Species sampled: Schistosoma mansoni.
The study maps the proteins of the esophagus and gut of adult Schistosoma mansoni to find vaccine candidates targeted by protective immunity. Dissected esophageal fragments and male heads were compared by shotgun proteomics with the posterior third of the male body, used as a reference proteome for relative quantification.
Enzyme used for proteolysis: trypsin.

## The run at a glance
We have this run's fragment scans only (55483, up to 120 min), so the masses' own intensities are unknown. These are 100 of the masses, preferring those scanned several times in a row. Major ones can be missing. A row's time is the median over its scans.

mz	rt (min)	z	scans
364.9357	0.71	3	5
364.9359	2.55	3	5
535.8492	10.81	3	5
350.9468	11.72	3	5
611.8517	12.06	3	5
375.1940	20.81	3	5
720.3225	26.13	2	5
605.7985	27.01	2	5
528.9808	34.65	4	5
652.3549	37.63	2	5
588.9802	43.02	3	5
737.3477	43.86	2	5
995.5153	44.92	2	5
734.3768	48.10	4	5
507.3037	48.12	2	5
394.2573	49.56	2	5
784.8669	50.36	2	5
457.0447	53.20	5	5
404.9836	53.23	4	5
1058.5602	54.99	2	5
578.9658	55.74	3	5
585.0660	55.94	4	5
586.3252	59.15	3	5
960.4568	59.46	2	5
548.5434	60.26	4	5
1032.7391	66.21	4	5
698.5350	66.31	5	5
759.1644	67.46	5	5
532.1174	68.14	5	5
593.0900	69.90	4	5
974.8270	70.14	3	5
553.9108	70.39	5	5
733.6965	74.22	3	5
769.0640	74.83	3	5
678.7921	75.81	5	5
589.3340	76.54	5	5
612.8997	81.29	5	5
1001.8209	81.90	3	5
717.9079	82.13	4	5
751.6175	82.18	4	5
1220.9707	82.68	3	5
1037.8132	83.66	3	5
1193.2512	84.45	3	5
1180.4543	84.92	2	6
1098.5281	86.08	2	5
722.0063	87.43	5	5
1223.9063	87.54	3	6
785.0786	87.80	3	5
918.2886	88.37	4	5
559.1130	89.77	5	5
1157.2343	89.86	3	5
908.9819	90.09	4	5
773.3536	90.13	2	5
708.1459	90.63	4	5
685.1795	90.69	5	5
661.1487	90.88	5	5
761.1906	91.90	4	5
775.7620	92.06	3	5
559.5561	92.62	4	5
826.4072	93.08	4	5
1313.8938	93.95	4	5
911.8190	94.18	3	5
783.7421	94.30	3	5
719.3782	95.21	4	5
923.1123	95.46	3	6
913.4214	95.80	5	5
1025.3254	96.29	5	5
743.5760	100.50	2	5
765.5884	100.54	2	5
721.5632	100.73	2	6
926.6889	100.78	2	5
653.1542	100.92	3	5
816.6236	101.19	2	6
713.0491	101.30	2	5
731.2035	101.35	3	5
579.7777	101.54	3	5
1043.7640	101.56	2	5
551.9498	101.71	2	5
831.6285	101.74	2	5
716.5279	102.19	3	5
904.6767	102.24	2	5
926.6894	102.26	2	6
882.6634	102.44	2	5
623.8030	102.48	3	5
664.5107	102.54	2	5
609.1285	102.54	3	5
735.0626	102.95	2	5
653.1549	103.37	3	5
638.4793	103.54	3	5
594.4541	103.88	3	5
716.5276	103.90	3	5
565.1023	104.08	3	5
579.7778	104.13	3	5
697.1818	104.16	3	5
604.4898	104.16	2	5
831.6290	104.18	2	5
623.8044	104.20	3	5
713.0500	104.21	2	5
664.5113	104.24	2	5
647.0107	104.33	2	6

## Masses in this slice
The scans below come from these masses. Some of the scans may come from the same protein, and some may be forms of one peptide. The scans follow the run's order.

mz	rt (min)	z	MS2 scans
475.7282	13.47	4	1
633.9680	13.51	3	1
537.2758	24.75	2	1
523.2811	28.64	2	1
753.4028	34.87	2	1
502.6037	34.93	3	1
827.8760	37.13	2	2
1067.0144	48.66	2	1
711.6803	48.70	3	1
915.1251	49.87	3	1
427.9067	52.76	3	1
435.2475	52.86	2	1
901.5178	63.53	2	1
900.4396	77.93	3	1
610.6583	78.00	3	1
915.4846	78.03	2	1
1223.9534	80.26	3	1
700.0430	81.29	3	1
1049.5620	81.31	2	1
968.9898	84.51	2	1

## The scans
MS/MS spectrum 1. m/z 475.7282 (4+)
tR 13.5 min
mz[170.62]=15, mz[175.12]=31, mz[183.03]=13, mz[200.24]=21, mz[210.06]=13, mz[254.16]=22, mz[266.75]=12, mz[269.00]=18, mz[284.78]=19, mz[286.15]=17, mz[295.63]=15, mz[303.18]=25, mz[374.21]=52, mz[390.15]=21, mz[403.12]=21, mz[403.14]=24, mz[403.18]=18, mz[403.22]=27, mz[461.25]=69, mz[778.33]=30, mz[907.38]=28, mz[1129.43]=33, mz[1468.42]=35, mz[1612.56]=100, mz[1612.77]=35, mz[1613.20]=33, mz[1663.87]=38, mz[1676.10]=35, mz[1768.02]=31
Peaks accounted for: 175.12 [y1 +R], 303.18 [y2 +Q], 374.21 [y3 +A], 461.25 [y4 +S], 778.33 [y7 +DDS], 907.38 [y8 +E], 286.15 [y2-NH3]
Candidates, best first: {"APRPQSNNKEDDSSAQR": 0.90}
Protein: Staphylococcal nuclease domain-containing protein (A0A5K4F452)

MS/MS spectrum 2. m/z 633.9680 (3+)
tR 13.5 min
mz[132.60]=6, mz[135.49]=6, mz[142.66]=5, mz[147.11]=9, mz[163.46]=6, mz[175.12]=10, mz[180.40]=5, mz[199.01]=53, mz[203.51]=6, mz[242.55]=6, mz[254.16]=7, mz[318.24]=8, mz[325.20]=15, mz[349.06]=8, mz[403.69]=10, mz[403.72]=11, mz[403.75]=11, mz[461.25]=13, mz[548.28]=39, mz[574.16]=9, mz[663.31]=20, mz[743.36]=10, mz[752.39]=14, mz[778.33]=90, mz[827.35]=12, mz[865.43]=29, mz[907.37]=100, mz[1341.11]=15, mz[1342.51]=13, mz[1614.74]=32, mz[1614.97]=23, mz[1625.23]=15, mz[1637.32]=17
The same neutral mass as scan 1, in a different charge state and at about the same time. Shared peaks include that scan's y1, y4, y7 and y8.
Peaks accounted for: 175.12 [y1 +R], 461.25 [y4 +SAQ], 548.28 [y5 +S], 663.31 [y6 +D], 778.33 [y7 +D], 907.37 [y8 +E], 325.20 [b3 +APR], 865.43 [b8], 254.16 [int. PR]
Candidates, best first: {"APRPQSNNKEDDSSAQR": 0.99}
Protein: Staphylococcal nuclease domain-containing protein (A0A5K4F452)

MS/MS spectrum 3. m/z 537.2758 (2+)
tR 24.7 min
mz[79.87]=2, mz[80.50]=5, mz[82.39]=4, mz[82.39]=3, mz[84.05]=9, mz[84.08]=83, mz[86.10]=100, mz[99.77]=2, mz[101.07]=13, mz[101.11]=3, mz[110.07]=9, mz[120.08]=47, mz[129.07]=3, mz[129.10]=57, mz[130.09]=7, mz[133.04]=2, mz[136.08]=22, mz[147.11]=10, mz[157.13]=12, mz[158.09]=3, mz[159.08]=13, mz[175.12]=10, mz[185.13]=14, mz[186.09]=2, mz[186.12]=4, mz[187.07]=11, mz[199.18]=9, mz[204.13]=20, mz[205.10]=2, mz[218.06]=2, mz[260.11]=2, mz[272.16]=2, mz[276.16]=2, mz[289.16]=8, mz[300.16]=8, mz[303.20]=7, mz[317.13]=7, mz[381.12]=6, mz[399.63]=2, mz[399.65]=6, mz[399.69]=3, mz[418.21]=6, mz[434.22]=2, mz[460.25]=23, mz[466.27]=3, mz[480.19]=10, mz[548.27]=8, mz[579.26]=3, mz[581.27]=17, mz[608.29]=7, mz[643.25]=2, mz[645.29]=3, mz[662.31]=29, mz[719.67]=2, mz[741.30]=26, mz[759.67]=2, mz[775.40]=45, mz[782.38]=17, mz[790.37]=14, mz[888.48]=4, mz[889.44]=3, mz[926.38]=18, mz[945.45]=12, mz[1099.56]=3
Peaks accounted for: 147.11 [y1 +K], 204.13 [y2 +G], 303.20 [y3 +V], 466.27 [y4 +Y], 782.38 [y7 +GC(cam)V], 945.45 [y8 +Y], 608.29 [b5], 129.10 [y1-H2O], 130.09 [y1-NH3], 186.12 [y2-H2O], 101.11 [a1], 84.08 [imm. K-NH3], 133.04 [imm. C(cam)], 136.08 [imm. Y]
Candidates, best first: {"KYGC(cam)VYVGK": 0.90}
Protein: Staphylococcal nuclease domain-containing protein (A0A5K4F452)
Looks chimeric with: FGQC(cam)YENR/2 at m/z 537.23, with 175.12 [y1], 205.10 [b2], 289.16 [y2], 418.21 [y3], 581.27 [y4], 741.30 [y5], 926.38 [y7]

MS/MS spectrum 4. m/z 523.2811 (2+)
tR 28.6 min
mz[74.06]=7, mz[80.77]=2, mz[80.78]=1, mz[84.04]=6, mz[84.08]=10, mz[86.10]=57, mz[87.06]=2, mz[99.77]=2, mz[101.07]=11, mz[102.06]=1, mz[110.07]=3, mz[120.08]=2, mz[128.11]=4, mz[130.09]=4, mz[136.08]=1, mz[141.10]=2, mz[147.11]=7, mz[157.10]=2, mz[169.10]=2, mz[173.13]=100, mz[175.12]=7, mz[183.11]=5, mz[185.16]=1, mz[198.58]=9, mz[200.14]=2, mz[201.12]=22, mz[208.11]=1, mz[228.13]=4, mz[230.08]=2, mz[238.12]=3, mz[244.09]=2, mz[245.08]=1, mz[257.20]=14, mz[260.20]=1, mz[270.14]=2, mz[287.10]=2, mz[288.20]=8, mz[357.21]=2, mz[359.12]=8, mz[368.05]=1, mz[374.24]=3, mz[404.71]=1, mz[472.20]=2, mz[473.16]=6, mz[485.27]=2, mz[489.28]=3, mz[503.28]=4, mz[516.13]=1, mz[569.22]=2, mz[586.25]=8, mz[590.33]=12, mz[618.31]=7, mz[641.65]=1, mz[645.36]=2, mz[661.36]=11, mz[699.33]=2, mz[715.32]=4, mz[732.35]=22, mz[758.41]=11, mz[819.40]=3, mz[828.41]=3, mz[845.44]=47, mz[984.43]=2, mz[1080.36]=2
Peaks accounted for: 147.11 [y1 +K], 260.20 [y2 +I], 374.24 [y3 +N], 503.28 [y4 +E], 618.31 [y5 +D], 732.35 [y6 +N], 845.44 [y7 +I], 201.12 [b2 +TV], 130.09 [y1-NH3], 357.21 [y3-NH3], 485.27 [y4-H2O], 715.32 [y6-NH3], 828.41 [y7-NH3], 183.11 [b2-H2O], 74.06 [a1], 173.13 [a2], 200.14 [int. IN-CO], 228.13 [int. IN], 230.08 [int. ND], 244.09 [int. EN], 245.08 [int. DE], 359.12 [int. NDE], 472.20 [int. INDE], 473.16 [int. NDEN], 84.04 [imm. E-H2O], 84.08 [imm. K-NH3], 86.10 [imm. L/I], 87.06 [imm. N], 102.06 [imm. E]
Candidates, best first: {"TVINDENIK": 0.99}
Protein: Staphylococcal nuclease domain-containing protein (A0A5K4F452)
Looks chimeric with: LSSPATLNSR/2 at m/z 523.29, with 175.12 [y1], 489.28 [y4], 590.33 [y5], 661.36 [y6], 758.41 [y7]

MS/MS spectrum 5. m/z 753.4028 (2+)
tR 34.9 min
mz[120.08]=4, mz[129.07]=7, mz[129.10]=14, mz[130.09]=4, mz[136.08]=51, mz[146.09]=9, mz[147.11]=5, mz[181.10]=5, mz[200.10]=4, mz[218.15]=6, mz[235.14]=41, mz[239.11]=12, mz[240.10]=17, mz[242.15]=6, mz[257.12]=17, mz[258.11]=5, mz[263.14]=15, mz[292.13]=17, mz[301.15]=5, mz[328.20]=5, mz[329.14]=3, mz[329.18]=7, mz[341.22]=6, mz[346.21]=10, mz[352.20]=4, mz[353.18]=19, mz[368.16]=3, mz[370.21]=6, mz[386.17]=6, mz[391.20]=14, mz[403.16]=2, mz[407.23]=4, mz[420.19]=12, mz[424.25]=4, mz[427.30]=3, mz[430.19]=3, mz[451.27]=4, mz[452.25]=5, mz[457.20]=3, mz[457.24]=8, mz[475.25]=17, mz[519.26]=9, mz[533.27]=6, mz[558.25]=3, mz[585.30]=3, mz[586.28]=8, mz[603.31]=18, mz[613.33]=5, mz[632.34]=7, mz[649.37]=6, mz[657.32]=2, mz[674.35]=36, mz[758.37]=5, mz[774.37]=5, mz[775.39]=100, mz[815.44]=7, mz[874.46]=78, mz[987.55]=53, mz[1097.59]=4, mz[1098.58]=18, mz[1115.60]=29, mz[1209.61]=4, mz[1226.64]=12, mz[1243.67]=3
Peaks accounted for: 147.11 [y1 +K], 218.15 [y2 +A], 346.21 [y3 +Q], 475.25 [y4 +E], 603.31 [y5 +Q], 674.35 [y6 +A], 775.39 [y7 +T], 874.46 [y8 +V], 987.55 [y9 +L], 1115.60 [y10 +Q], 1243.67 [y11 +Q], 263.14 [b2 +VY], 391.20 [b3 +Q], 519.26 [b4 +Q], 632.34 [b5 +L], 129.10 [y1-H2O], 130.09 [y1-NH3], 328.20 [y3-H2O], 329.18 [y3-NH3], 457.24 [y4-H2O], 585.30 [y5-H2O], 586.28 [y5-NH3], 657.32 [y6-NH3], 758.37 [y7-NH3], 1097.59 [y10-H2O], 1098.58 [y10-NH3], 1226.64 [y11-NH3], 613.33 [y11-H2O 2+], 235.14 [a2], 200.10 [int. AQ], 240.10 [int. QE-H2O], 242.15 [int. QL], 257.12 [int. QQ], 258.11 [int. QE], 292.13 [int. YQ], 301.15 [int. TAQ], 329.14 [int. AQE], 341.22 [int. QLV], 368.16 [int. QEQ-H2O], 370.21 [int. QQL], 386.17 [int. QEQ], 420.19 [int. YQQ], 430.19 [int. TAQE], 457.20 [int. AQEQ], 533.27 [int. YQQL], 136.08 [imm. Y]
Candidates, best first: {"VYQQLVTAQEQAK": 0.99}
Protein: Staphylococcal nuclease domain-containing protein (A0A5K4F452)

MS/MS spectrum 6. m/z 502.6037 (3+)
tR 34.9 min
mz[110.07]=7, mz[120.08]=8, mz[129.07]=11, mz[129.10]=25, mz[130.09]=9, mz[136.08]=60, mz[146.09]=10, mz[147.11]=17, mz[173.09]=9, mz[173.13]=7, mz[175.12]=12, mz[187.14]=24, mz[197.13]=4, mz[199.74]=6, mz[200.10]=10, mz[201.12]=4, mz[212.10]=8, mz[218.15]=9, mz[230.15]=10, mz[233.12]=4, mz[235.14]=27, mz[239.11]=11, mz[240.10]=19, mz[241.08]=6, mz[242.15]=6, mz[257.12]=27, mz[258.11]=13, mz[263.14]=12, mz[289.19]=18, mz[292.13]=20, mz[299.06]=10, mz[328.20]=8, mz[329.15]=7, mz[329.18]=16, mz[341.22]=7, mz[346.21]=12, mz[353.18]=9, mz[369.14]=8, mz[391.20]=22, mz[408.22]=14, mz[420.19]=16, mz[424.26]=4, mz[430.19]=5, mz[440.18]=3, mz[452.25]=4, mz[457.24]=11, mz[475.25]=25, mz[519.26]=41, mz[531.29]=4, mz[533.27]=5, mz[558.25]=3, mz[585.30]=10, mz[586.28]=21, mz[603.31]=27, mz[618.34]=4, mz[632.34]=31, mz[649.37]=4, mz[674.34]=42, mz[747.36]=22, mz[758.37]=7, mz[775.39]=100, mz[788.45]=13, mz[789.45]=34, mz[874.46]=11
Same neutral mass as scan 5, in a different charge state and at about the same time. The peaks in common include scan 5's y1, y2, y3, y4, y5, y6, y7 and y8.
Peaks accounted for: 147.11 [y1 +K], 218.15 [y2 +A], 346.21 [y3 +Q], 475.25 [y4 +E], 603.31 [y5 +Q], 674.34 [y6 +A], 775.39 [y7 +T], 874.46 [y8 +V], 263.14 [b2 +VY], 391.20 [b3 +Q], 519.26 [b4 +Q], 632.34 [b5 +L], 129.10 [y1-H2O], 130.09 [y1-NH3], 201.12 [y2-NH3], 328.20 [y3-H2O], 329.18 [y3-NH3], 457.24 [y4-H2O], 585.30 [y5-H2O], 586.28 [y5-NH3], 758.37 [y7-NH3], 235.14 [a2], 173.09 [int. TA], 200.10 [int. AQ], 240.10 [int. QE-H2O], 242.15 [int. QL], 257.12 [int. QQ], 258.11 [int. QE], 292.13 [int. YQ], 329.15 [int. AQE], 341.22 [int. QLV], 420.19 [int. YQQ], 430.19 [int. TAQE], 533.27 [int. YQQL], 136.08 [imm. Y]
Candidates, best first: {"VYQQLVTAQEQAK": 0.99}
Protein: Staphylococcal nuclease domain-containing protein (A0A5K4F452)

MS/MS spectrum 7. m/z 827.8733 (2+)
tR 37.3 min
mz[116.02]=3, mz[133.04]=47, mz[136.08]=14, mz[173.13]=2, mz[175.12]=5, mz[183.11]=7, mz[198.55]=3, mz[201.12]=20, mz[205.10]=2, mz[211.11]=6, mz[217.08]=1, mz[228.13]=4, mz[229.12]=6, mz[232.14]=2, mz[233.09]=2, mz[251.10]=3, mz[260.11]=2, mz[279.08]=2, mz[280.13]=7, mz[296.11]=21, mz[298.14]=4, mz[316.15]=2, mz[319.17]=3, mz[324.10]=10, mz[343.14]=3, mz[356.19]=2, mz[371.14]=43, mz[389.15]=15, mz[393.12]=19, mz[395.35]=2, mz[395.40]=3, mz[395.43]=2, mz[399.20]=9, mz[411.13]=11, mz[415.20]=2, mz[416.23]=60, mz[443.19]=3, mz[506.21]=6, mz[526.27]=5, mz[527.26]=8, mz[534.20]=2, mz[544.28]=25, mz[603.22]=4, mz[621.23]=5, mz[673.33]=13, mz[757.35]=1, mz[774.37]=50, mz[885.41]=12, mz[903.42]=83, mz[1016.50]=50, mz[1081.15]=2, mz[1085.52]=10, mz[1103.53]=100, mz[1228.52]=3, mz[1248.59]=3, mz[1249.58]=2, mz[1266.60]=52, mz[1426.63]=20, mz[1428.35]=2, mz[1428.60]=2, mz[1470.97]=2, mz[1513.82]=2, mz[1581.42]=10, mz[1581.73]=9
Peaks accounted for: 175.12 [y1 +R], 232.14 [y2 +G], 319.17 [y3 +S], 416.23 [y4 +P], 544.28 [y5 +Q], 673.33 [y6 +E], 774.37 [y7 +T], 903.42 [y8 +E], 1016.50 [y9 +I], 1103.53 [y10 +S], 1266.60 [y11 +Y], 1426.63 [y12 +C(cam)], 229.12 [b2 +EV], 389.15 [b3 +C(cam)], 399.20 [y4-NH3], 526.27 [y5-H2O], 527.26 [y5-NH3], 757.35 [y7-NH3], 885.41 [y8-H2O], 1085.52 [y10-H2O], 1248.59 [y11-H2O], 1249.58 [y11-NH3], 211.11 [b2-H2O], 371.14 [b3-H2O], 534.20 [b4-H2O], 621.23 [b5-H2O], 201.12 [a2], 233.09 [int. YS-H2O], 251.10 [int. YS], 260.11 [int. VC(cam)], 296.11 [int. C(cam)Y-CO], 324.10 [int. C(cam)Y], 393.12 [int. C(cam)YS-H2O], 411.13 [int. C(cam)YS], 133.04 [imm. C(cam)], 136.08 [imm. Y]
Candidates, best first: {"EVC(cam)YSIETEQPSGR": 0.99}
Protein: Staphylococcal nuclease domain-containing protein (A0A5K4F452)

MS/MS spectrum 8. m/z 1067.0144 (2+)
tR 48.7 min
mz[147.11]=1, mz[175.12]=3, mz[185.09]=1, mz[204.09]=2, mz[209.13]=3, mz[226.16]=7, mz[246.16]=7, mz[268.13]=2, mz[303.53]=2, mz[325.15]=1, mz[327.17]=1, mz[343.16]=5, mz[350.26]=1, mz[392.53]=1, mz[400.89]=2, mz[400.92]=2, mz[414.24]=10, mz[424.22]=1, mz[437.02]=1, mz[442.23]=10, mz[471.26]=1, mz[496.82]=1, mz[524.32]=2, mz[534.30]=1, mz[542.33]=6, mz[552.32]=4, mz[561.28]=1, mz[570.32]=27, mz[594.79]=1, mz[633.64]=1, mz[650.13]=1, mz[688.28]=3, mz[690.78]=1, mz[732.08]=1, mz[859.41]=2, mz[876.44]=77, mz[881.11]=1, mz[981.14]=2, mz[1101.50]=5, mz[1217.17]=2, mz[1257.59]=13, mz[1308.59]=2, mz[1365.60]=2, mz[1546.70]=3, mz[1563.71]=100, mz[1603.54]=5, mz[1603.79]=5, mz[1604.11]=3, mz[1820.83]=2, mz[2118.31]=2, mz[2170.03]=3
Peaks accounted for: 175.12 [y1 +R], 246.16 [y2 +A], 561.28 [y4 +WE], 876.44 [y7 +PFA], 1308.59 [y11], 1365.60 [y12 +G], 1563.71 [y14 +PT], 1820.83 [y17 +TGV], 226.16 [b2 +KP], 414.24 [b4 +ST], 471.26 [b5 +G], 570.32 [b6 +V], 1257.59 [b13], 859.41 [y7-NH3], 209.13 [b2-NH3], 552.32 [b6-H2O], 542.33 [a6], 185.09 [int. PS], 343.16 [int. PSTG], 442.23 [int. PSTGV]
Candidates, best first: {"KPSTGVPTGTSEDPFAWEAR": 0.99}
Protein: Staphylococcal nuclease domain-containing protein (A0A5K4F452)

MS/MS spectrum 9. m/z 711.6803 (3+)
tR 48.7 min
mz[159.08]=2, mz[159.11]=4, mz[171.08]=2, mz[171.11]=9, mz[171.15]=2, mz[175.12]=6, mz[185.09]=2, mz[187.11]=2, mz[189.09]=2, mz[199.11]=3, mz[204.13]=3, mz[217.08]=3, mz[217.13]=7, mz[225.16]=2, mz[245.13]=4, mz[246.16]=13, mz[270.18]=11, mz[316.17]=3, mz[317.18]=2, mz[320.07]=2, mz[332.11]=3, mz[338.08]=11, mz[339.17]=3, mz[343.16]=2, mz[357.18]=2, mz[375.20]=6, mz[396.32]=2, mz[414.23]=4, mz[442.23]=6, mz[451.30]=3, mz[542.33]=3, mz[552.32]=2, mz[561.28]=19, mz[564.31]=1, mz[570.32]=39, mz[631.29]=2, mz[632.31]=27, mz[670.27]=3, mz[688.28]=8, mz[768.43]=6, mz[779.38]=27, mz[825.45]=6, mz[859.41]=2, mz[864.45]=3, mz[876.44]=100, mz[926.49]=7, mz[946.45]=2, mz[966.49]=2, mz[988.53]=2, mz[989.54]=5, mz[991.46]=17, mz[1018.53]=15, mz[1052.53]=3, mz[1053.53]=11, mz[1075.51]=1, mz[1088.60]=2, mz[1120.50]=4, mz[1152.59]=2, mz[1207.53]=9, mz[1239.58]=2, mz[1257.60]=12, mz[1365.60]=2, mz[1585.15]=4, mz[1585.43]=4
The same neutral mass as scan 8, in a different charge state and at about the same time. Recurring here: that scan's b4, b6, b13, y1, y2, y4, y7 and y12.
Peaks accounted for: 175.12 [y1 +R], 246.16 [y2 +A], 375.20 [y3 +E], 561.28 [y4 +W], 632.31 [y5 +A], 779.38 [y6 +F], 876.44 [y7 +P], 991.46 [y8 +D], 1120.50 [y9 +E], 1207.53 [y10 +S], 1365.60 [y12 +GT], 414.23 [b4], 570.32 [b6 +GV], 768.43 [b8 +PT], 825.45 [b9 +G], 926.49 [b10 +T], 1257.60 [b13 +SED], 859.41 [y7-NH3], 199.11 [b4-NH3 2+], 552.32 [b6-H2O], 1239.58 [b13-H2O], 542.33 [a6], 159.08 [int. TG], 171.08 [int. ST-H2O], 185.09 [int. PS], 189.09 [int. ST], 217.08 [int. SE], 217.13 [int. PF-CO], 245.13 [int. PF], 316.17 [int. PFA], 332.11 [int. SED], 343.16 [int. PSTG], 357.18 [int. PTGT], 442.23 [int. PSTGV], 631.29 [int. PFAWE]
Candidates, best first: {"KPSTGVPTGTSEDPFAWEAR": 0.99}
Protein: Staphylococcal nuclease domain-containing protein (A0A5K4F452)

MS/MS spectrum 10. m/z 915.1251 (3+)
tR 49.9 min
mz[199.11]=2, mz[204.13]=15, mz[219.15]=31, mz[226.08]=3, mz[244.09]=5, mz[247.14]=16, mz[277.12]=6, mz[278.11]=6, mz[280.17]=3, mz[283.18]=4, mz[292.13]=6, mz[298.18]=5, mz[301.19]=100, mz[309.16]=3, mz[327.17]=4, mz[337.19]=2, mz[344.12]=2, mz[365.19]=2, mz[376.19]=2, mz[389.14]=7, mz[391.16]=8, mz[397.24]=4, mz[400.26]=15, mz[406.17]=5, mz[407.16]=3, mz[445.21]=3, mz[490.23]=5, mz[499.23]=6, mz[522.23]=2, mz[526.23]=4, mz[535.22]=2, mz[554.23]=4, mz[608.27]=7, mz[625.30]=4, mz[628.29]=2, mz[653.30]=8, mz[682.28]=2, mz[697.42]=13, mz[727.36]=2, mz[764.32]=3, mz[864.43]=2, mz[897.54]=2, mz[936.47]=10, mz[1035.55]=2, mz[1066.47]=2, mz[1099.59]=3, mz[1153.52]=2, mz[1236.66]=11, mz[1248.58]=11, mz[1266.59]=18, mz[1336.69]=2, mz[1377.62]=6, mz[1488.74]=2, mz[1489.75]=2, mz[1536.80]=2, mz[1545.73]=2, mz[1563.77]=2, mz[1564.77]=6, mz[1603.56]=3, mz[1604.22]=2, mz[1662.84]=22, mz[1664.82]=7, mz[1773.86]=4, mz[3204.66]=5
Peaks accounted for: 204.13 [y2 +GK], 301.19 [y3 +P], 400.26 [y4 +V], 697.42 [y7 +PTV], 897.54 [y9 +SL], 1099.59 [y11 +SD], 1236.66 [y12 +H], 247.14 [b2 +VF], 376.19 [b3 +E], 490.23 [b4 +N], 653.30 [b5 +Y], 283.18 [y3-H2O], 397.24 [y8-NH3 2+], 764.32 [b6-NH3], 219.15 [a2], 625.30 [a5], 199.11 [int. PT], 226.08 [int. EN-H2O], 244.09 [int. EN], 277.12 [int. FE], 278.11 [int. NY], 280.17 [int. SLP-H2O], 292.13 [int. YQ], 298.18 [int. SLP], 309.16 [int. QPT-H2O], 327.17 [int. QPT], 389.14 [int. ENY-H2O], 391.16 [int. FEN], 406.17 [int. NYQ], 407.16 [int. ENY], 535.22 [int. ENYQ], 554.23 [int. FENY], 628.29 [int. PTQTAE]
Candidates, best first: {"VFENYQPTQTAEVHSDSLPTVVPGK": 0.90}
Protein: Staphylococcal nuclease domain-containing protein (A0A5K4F452)

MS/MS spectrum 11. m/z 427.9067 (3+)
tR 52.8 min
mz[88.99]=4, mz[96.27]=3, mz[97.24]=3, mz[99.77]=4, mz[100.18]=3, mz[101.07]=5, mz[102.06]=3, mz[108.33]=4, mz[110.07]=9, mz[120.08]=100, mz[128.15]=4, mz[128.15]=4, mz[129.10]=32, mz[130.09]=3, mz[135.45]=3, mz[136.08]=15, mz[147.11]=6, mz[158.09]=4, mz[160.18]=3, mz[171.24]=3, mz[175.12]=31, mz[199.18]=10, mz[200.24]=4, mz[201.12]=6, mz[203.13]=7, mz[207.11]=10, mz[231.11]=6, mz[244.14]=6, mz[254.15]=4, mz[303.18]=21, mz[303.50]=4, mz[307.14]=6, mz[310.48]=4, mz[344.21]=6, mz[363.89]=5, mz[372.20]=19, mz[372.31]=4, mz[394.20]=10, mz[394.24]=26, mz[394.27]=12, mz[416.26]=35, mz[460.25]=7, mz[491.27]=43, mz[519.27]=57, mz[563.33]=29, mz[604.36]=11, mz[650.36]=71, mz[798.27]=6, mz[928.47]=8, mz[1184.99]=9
Peaks accounted for: 175.12 [y1 +R], 303.18 [y2 +Q], 416.26 [y3 +L], 563.33 [y4 +F], 650.36 [y5 +S], 244.14 [b2 +SR], 372.20 [b3 +Q], 519.27 [b4 +F], 158.09 [y1-NH3], 344.21 [a3], 491.27 [a4], 201.12 [int. LS], 101.07 [imm. Q], 120.08 [imm. F]
Candidates, best first: {"SRQFLSFLQR": 0.99}
Protein: Staphylococcal nuclease domain-containing protein (A0A5K4F452)

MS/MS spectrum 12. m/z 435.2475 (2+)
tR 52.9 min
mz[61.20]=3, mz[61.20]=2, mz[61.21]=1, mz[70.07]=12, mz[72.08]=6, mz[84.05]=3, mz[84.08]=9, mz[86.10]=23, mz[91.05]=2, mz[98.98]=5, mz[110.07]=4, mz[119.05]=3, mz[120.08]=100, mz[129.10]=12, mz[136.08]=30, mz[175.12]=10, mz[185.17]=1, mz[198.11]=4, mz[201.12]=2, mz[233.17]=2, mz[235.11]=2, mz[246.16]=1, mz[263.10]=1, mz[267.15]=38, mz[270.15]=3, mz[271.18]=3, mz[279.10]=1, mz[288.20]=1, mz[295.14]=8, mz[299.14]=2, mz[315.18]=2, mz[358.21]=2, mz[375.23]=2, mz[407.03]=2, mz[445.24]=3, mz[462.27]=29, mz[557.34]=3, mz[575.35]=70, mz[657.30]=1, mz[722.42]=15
Peaks accounted for: 175.12 [y1 +R], 288.20 [y2 +I], 375.23 [y3 +S], 462.27 [y4 +S], 575.35 [y5 +L], 722.42 [y6 +F], 295.14 [b2 +FF], 271.18 [y2-NH3], 358.21 [y3-NH3], 445.24 [y4-NH3], 557.34 [y5-H2O], 267.15 [a2], 201.12 [int. LS], 86.10 [imm. L/I], 120.08 [imm. F]
Candidates, best first: {"FFLSSIR": 0.99}
Protein: Staphylococcal nuclease domain-containing protein (A0A5K4F452)

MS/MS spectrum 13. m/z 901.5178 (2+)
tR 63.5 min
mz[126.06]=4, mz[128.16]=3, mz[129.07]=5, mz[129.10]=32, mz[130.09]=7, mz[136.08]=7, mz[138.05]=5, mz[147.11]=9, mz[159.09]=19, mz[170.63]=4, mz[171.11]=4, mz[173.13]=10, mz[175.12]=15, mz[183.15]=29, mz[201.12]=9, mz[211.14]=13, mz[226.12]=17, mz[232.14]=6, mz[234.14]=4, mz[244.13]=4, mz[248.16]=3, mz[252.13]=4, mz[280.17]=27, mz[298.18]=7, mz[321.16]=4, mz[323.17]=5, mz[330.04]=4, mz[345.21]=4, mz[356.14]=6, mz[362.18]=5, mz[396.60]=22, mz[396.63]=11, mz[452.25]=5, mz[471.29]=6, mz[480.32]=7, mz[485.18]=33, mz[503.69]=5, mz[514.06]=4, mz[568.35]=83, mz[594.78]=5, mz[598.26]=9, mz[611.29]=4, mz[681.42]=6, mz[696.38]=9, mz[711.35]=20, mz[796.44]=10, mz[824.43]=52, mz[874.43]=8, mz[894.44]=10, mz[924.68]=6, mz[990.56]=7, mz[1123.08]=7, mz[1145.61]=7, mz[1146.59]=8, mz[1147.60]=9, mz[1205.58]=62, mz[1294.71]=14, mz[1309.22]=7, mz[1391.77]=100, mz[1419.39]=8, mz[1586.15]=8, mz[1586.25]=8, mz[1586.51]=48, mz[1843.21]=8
Peaks accounted for: 147.11 [y1 +K], 471.29 [y4 +PQV], 568.35 [y5 +P], 681.42 [y6 +L], 1294.71 [y12], 1391.77 [y13 +P], 696.38 [y13 2+], 201.12 [b2 +LS], 298.18 [b3 +P], 129.10 [y1-H2O], 130.09 [y1-NH3], 280.17 [b3-H2O], 173.13 [a2], 252.13 [int. PPG], 323.17 [int. PPQ], 452.25 [int. PPGSL]
Candidates, best first: {"LSPLPPGSLMQLPPQVK": 0.99}
Protein: Staphylococcal nuclease domain-containing protein (A0A5K4F452)
Looks chimeric with: MSHELPVDFLGDEWK/2 at m/z 901.92, with 356.14 [b3], 485.18 [b4], 598.26 [b5], 894.44 [y7], 1205.58 [y10]

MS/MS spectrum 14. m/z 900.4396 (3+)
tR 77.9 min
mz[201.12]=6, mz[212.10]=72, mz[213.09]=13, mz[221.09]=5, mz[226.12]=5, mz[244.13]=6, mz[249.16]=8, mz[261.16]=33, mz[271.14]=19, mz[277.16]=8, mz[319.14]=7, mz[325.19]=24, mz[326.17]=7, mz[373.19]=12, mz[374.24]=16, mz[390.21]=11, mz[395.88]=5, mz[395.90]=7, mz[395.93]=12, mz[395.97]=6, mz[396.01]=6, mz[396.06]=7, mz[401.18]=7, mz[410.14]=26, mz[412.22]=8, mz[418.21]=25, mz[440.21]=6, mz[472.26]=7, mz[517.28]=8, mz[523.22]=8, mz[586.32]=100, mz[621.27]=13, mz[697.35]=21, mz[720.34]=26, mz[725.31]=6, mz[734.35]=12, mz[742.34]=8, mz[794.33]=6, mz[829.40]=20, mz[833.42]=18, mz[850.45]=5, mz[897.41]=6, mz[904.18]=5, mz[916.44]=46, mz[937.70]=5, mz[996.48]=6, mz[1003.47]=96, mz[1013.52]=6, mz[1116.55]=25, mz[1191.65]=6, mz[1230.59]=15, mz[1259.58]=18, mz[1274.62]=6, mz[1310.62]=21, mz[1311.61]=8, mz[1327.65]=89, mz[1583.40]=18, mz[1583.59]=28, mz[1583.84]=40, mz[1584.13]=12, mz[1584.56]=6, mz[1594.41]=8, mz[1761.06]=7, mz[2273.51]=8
Peaks accounted for: 261.16 [y2 +NK], 374.24 [y3 +I], 586.32 [y5 +PD], 829.40 [y7 +NE], 916.44 [y8 +S], 1003.47 [y9 +S], 1116.55 [y10 +L], 1230.59 [y11 +N], 1327.65 [y12 +P], 271.14 [b3 +VGN], 418.21 [b4 +F], 517.28 [b5 +V], 850.45 [b8 +GYL], 1013.52 [b9 +Y], 1259.58 [b11 +MD], 244.13 [y2-NH3], 697.35 [y6-H2O], 1310.62 [y12-NH3], 401.18 [b4-NH3], 720.34 [b7-NH3], 833.42 [b8-NH3], 996.48 [b9-NH3], 390.21 [a4], 201.12 [int. LS], 212.10 [int. PN], 213.09 [int. PD], 221.09 [int. GY], 249.16 [int. YL-CO], 277.16 [int. YL], 319.14 [int. GNF], 325.19 [int. IPN], 326.17 [int. DIP], 410.14 [int. YMD], 412.22 [int. PNLS], 440.21 [int. DIPN], 523.22 [int. LYMD]
Candidates, best first: {"VGNFVGYLYMDIPNLSSNEPDINK": 0.99}
Protein: Staphylococcal nuclease domain-containing protein (A0A5K4F452)

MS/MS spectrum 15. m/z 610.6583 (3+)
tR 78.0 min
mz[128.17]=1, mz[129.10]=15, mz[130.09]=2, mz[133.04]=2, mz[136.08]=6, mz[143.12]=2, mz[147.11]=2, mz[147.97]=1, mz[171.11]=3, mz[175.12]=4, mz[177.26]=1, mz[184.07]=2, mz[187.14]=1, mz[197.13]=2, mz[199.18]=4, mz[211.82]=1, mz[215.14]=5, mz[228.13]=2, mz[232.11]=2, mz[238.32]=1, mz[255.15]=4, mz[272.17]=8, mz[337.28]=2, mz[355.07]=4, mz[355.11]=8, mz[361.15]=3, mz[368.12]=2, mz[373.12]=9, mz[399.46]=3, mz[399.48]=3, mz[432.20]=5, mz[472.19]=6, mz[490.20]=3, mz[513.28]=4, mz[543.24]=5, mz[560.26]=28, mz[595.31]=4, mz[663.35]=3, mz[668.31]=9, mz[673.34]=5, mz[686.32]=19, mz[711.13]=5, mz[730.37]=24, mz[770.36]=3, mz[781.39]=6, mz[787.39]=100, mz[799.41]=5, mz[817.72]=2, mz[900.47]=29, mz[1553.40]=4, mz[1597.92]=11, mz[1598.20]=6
Peaks accounted for: 175.12 [y1 +R], 272.17 [y2 +P], 432.20 [y3 +C(cam)], 560.26 [y4 +Q], 673.34 [y5 +I], 730.37 [y6 +G], 787.39 [y7 +G], 900.47 [y8 +L], 490.20 [b4], 255.15 [y2-NH3], 543.24 [y4-NH3], 770.36 [y7-NH3], 373.12 [b3-H2O], 472.19 [b4-H2O], 686.32 [b6-H2O], 799.41 [b7-H2O], 143.12 [int. LG-CO], 171.11 [int. LG], 187.14 [int. IT-CO], 197.13 [int. IT-H2O], 215.14 [int. IT], 228.13 [int. LGG], 361.15 [int. TC(cam)V], 133.04 [imm. C(cam)]
Candidates, best first: {"ETC(cam)VITLLLGGIQC(cam)PR": 0.99}
Protein: Staphylococcal nuclease domain-containing protein (A0A5K4F452)

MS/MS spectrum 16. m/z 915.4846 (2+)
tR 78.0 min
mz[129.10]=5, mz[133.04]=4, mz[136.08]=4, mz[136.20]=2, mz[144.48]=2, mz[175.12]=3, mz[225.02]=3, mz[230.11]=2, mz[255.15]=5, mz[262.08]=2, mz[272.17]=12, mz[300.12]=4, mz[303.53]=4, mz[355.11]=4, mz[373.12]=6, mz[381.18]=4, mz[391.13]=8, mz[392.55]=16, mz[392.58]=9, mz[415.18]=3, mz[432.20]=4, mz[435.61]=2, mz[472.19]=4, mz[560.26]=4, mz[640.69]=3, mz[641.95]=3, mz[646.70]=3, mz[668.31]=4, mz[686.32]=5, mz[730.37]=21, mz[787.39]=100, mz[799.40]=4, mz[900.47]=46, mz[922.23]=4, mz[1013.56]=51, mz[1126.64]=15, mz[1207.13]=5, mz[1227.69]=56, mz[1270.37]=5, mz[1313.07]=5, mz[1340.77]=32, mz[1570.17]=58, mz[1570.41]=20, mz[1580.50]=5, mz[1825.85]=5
The same neutral mass as scan 15, at another charge and at about the same time. Recurring here: that scan's y1, y2, y3, y4, y6, y7 and y8.
Peaks accounted for: 175.12 [y1 +R], 272.17 [y2 +P], 432.20 [y3 +C(cam)], 560.26 [y4 +Q], 730.37 [y6 +GI], 787.39 [y7 +G], 900.47 [y8 +L], 1013.56 [y9 +L], 1126.64 [y10 +L], 1227.69 [y11 +T], 1340.77 [y12 +I], 391.13 [b3 +ETC(cam)], 255.15 [y2-NH3], 415.18 [y3-NH3], 373.12 [b3-H2O], 472.19 [b4-H2O], 686.32 [b6-H2O], 799.40 [b7-H2O], 262.08 [int. TC(cam)], 133.04 [imm. C(cam)]
Candidates, best first: {"ETC(cam)VITLLLGGIQC(cam)PR": 0.99}
Protein: Staphylococcal nuclease domain-containing protein (A0A5K4F452)

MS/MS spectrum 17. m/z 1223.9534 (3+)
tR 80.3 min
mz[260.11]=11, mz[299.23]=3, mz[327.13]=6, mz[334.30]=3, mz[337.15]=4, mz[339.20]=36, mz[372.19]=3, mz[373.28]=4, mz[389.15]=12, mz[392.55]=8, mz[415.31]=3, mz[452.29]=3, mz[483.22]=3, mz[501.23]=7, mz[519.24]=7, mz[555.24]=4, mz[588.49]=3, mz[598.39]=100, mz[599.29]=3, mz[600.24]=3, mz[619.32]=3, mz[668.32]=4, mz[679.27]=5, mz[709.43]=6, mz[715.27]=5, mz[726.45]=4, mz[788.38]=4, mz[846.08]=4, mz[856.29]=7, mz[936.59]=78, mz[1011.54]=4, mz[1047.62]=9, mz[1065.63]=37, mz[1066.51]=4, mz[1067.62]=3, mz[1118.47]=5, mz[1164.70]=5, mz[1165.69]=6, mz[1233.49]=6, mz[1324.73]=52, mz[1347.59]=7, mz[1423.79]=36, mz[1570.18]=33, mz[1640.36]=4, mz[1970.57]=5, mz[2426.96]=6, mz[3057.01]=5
Peaks accounted for: 373.28 [y3 +LLK], 598.39 [y5 +PQ], 726.45 [y6 +Q], 936.59 [y8 +PI], 1065.63 [y9 +E], 1164.70 [y10 +V], 1324.73 [y11 +C(cam)], 1423.79 [y12 +V], 519.24 [b6], 679.27 [b7 +C(cam)], 1118.47 [b11], 709.43 [y6-NH3], 1047.62 [y9-H2O], 501.23 [b6-H2O], 260.11 [int. VC(cam)], 327.13 [int. PND], 339.20 [int. PIQ], 372.19 [int. LSNG], 389.15 [int. C(cam)VE], 452.29 [int. PQLL], 555.24 [int. PNDID], 668.32 [int. PNDIDI]
Candidates, best first: {"TSGSSVC(cam)PNDIDISESLLSNGLVC(cam)VEPIQPQLLK": 0.90}
Protein: Staphylococcal nuclease domain-containing protein (A0A5K4F452)

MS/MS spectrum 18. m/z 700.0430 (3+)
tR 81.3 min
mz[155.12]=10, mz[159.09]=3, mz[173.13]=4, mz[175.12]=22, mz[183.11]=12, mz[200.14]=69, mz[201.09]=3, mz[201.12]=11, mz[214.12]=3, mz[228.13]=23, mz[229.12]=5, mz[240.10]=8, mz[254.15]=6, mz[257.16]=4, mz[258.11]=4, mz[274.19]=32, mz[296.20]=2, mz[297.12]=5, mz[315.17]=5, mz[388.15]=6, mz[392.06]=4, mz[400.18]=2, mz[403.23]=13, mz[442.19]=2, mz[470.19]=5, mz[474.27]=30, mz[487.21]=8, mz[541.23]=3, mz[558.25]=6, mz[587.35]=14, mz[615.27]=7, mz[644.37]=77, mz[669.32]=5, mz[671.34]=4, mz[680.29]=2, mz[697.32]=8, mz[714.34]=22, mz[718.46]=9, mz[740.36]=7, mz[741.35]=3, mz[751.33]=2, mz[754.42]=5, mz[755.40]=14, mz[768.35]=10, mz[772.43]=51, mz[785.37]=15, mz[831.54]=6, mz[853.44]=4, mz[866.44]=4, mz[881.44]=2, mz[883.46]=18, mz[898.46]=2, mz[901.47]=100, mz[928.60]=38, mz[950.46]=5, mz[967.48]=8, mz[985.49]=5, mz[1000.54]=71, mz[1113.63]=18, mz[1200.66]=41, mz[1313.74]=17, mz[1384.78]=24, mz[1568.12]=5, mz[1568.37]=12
Peaks accounted for: 175.12 [y1 +R], 274.19 [y2 +V], 403.23 [y3 +E], 474.27 [y4 +A], 587.35 [y5 +L], 644.37 [y6 +G], 772.43 [y7 +Q], 901.47 [y8 +E], 1000.54 [y9 +V], 1113.63 [y10 +L], 1200.66 [y11 +S], 1313.74 [y12 +L], 1384.78 [y13 +A], 228.13 [b2 +NI], 315.17 [b3 +S], 615.27 [b6 +GEN], 714.34 [b7 +V], 785.37 [b8 +A], 898.46 [b9 +L], 985.49 [b10 +S], 257.16 [y2-NH3], 754.42 [y7-H2O], 755.40 [y7-NH3], 883.46 [y8-H2O], 697.32 [b7-NH3], 768.35 [b8-NH3], 881.44 [b9-NH3], 967.48 [b10-H2O], 200.14 [a2], 173.13 [int. IS-CO], 183.11 [int. IS-H2O], 201.09 [int. AE], 201.12 [int. IS], 214.12 [int. NV], 229.12 [int. VE], 240.10 [int. EQ-H2O], 258.11 [int. EQ], 388.15 [int. SGEN], 400.18 [int. GENV]
Candidates, best first: {"NISGENVALSLVEQGLAEVR": 0.99}
Protein: Staphylococcal nuclease domain-containing protein (A0A5K4F452)

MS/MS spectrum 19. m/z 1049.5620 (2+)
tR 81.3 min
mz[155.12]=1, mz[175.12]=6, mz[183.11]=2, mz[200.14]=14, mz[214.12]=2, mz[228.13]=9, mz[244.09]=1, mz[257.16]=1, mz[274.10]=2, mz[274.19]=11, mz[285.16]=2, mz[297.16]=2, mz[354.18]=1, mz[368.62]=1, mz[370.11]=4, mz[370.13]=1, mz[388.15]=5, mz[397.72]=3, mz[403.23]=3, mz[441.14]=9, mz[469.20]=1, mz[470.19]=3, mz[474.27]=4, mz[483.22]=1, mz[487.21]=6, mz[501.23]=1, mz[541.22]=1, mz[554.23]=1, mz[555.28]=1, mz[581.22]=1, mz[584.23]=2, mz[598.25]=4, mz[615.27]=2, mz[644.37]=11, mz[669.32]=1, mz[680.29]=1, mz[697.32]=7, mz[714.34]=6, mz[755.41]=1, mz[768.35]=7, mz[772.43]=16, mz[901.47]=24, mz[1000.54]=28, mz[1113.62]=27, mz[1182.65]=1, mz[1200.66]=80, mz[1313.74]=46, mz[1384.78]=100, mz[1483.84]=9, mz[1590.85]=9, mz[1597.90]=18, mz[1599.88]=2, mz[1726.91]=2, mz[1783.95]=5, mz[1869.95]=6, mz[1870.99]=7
The same neutral mass as scan 18, in a different charge state and at about the same time. The peaks in common include scan 18's y6, y7, y8, y9, y10, y11, y12 and y13.
Peaks accounted for: 175.12 [y1 +R], 274.19 [y2 +V], 403.23 [y3 +E], 474.27 [y4 +A], 644.37 [y6 +GL], 772.43 [y7 +Q], 901.47 [y8 +E], 1000.54 [y9 +V], 1113.62 [y10 +L], 1200.66 [y11 +S], 1313.74 [y12 +L], 1384.78 [y13 +A], 1483.84 [y14 +V], 1597.90 [y15 +N], 1783.95 [y17 +GE], 1870.99 [y18 +S], 228.13 [b2 +NI], 501.23 [b5 +SGE], 615.27 [b6 +N], 714.34 [b7 +V], 257.16 [y2-NH3], 755.41 [y7-NH3], 1182.65 [y11-H2O], 297.16 [b3-H2O], 354.18 [b4-H2O], 483.22 [b5-H2O], 598.25 [b6-NH3], 697.32 [b7-NH3], 768.35 [b8-NH3], 200.14 [a2], 214.12 [int. NV], 244.09 [int. EN], 274.10 [int. SGE], 285.16 [int. NVA], 388.15 [int. SGEN]
Candidates, best first: {"NISGENVALSLVEQGLAEVR": 0.99}
Protein: Staphylococcal nuclease domain-containing protein (A0A5K4F452)

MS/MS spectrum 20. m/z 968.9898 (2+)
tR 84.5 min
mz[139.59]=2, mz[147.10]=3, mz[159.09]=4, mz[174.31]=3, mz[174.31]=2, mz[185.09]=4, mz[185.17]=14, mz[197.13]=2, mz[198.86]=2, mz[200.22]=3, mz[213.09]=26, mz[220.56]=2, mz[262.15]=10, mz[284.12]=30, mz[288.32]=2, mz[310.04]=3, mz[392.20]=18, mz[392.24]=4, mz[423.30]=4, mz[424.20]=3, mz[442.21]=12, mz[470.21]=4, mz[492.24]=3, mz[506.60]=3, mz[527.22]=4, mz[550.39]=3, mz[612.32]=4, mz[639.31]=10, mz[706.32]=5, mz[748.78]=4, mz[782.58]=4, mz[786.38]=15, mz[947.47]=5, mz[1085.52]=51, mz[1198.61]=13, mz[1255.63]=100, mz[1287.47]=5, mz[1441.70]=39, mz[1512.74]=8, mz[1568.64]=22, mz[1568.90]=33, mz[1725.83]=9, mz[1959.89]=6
Peaks accounted for: 262.15 [y2 +SR], 492.24 [y4 +TE], 639.31 [y5 +F], 786.38 [y6 +F], 1085.52 [y9 +DAL], 1198.61 [y10 +L], 1255.63 [y11 +G], 1441.70 [y12 +W], 1512.74 [y13 +A], 185.17 [a2], 185.09 [int. PD-CO], 197.13 [int. VP], 213.09 [int. PD], 284.12 [int. PDA], 470.21 [int. PDAW], 527.22 [int. PDAWG], 159.09 [imm. W]
Candidates, best first: {"IVPDAWGLDALFFTESR": 0.99}
Protein: Staphylococcal nuclease domain-containing protein (A0A5K4F452)

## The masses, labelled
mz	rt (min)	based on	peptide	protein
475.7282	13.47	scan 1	APRPQSNNKEDDSSAQR	Staphylococcal nuclease domain-containing protein (A0A5K4F452)
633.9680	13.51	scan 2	APRPQSNNKEDDSSAQR	Staphylococcal nuclease domain-containing protein (A0A5K4F452)
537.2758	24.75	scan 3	KYGC(cam)VYVGK	Staphylococcal nuclease domain-containing protein (A0A5K4F452)
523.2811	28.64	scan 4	TVINDENIK	Staphylococcal nuclease domain-containing protein (A0A5K4F452)
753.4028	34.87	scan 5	VYQQLVTAQEQAK	Staphylococcal nuclease domain-containing protein (A0A5K4F452)
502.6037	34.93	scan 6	VYQQLVTAQEQAK	Staphylococcal nuclease domain-containing protein (A0A5K4F452)
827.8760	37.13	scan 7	EVC(cam)YSIETEQPSGR	Staphylococcal nuclease domain-containing protein (A0A5K4F452)
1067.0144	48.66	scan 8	KPSTGVPTGTSEDPFAWEAR	Staphylococcal nuclease domain-containing protein (A0A5K4F452)
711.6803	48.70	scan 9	KPSTGVPTGTSEDPFAWEAR	Staphylococcal nuclease domain-containing protein (A0A5K4F452)
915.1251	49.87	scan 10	VFENYQPTQTAEVHSDSLPTVVPGK	Staphylococcal nuclease domain-containing protein (A0A5K4F452)
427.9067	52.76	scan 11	SRQFLSFLQR	Staphylococcal nuclease domain-containing protein (A0A5K4F452)
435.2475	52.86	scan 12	FFLSSIR	Staphylococcal nuclease domain-containing protein (A0A5K4F452)
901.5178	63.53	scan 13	LSPLPPGSLMQLPPQVK	Staphylococcal nuclease domain-containing protein (A0A5K4F452)
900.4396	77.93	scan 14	VGNFVGYLYMDIPNLSSNEPDINK	Staphylococcal nuclease domain-containing protein (A0A5K4F452)
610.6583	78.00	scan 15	ETC(cam)VITLLLGGIQC(cam)PR	Staphylococcal nuclease domain-containing protein (A0A5K4F452)
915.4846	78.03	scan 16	ETC(cam)VITLLLGGIQC(cam)PR	Staphylococcal nuclease domain-containing protein (A0A5K4F452)
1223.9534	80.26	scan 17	TSGSSVC(cam)PNDIDISESLLSNGLVC(cam)VEPIQPQLLK	Staphylococcal nuclease domain-containing protein (A0A5K4F452)
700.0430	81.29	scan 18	NISGENVALSLVEQGLAEVR	Staphylococcal nuclease domain-containing protein (A0A5K4F452)
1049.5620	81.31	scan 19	NISGENVALSLVEQGLAEVR	Staphylococcal nuclease domain-containing protein (A0A5K4F452)
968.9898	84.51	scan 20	IVPDAWGLDALFFTESR	Staphylococcal nuclease domain-containing protein (A0A5K4F452)

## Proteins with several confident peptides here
- Scans 1, 2, 3, 4, 5, 6, 7, 8, 9, 10, 11, 12, 13, 14, 15, 16, 17, 18, 19 and 20: 15 peptides of Staphylococcal nuclease domain-containing protein (A0A5K4F452). These scans cover residues 62-81, 92-134, 146-158, 245-261, 333-357, 383-406, 527-536, 560-575, 618-641, 760-768, 874-890 and 955-988 of its 1025 residues.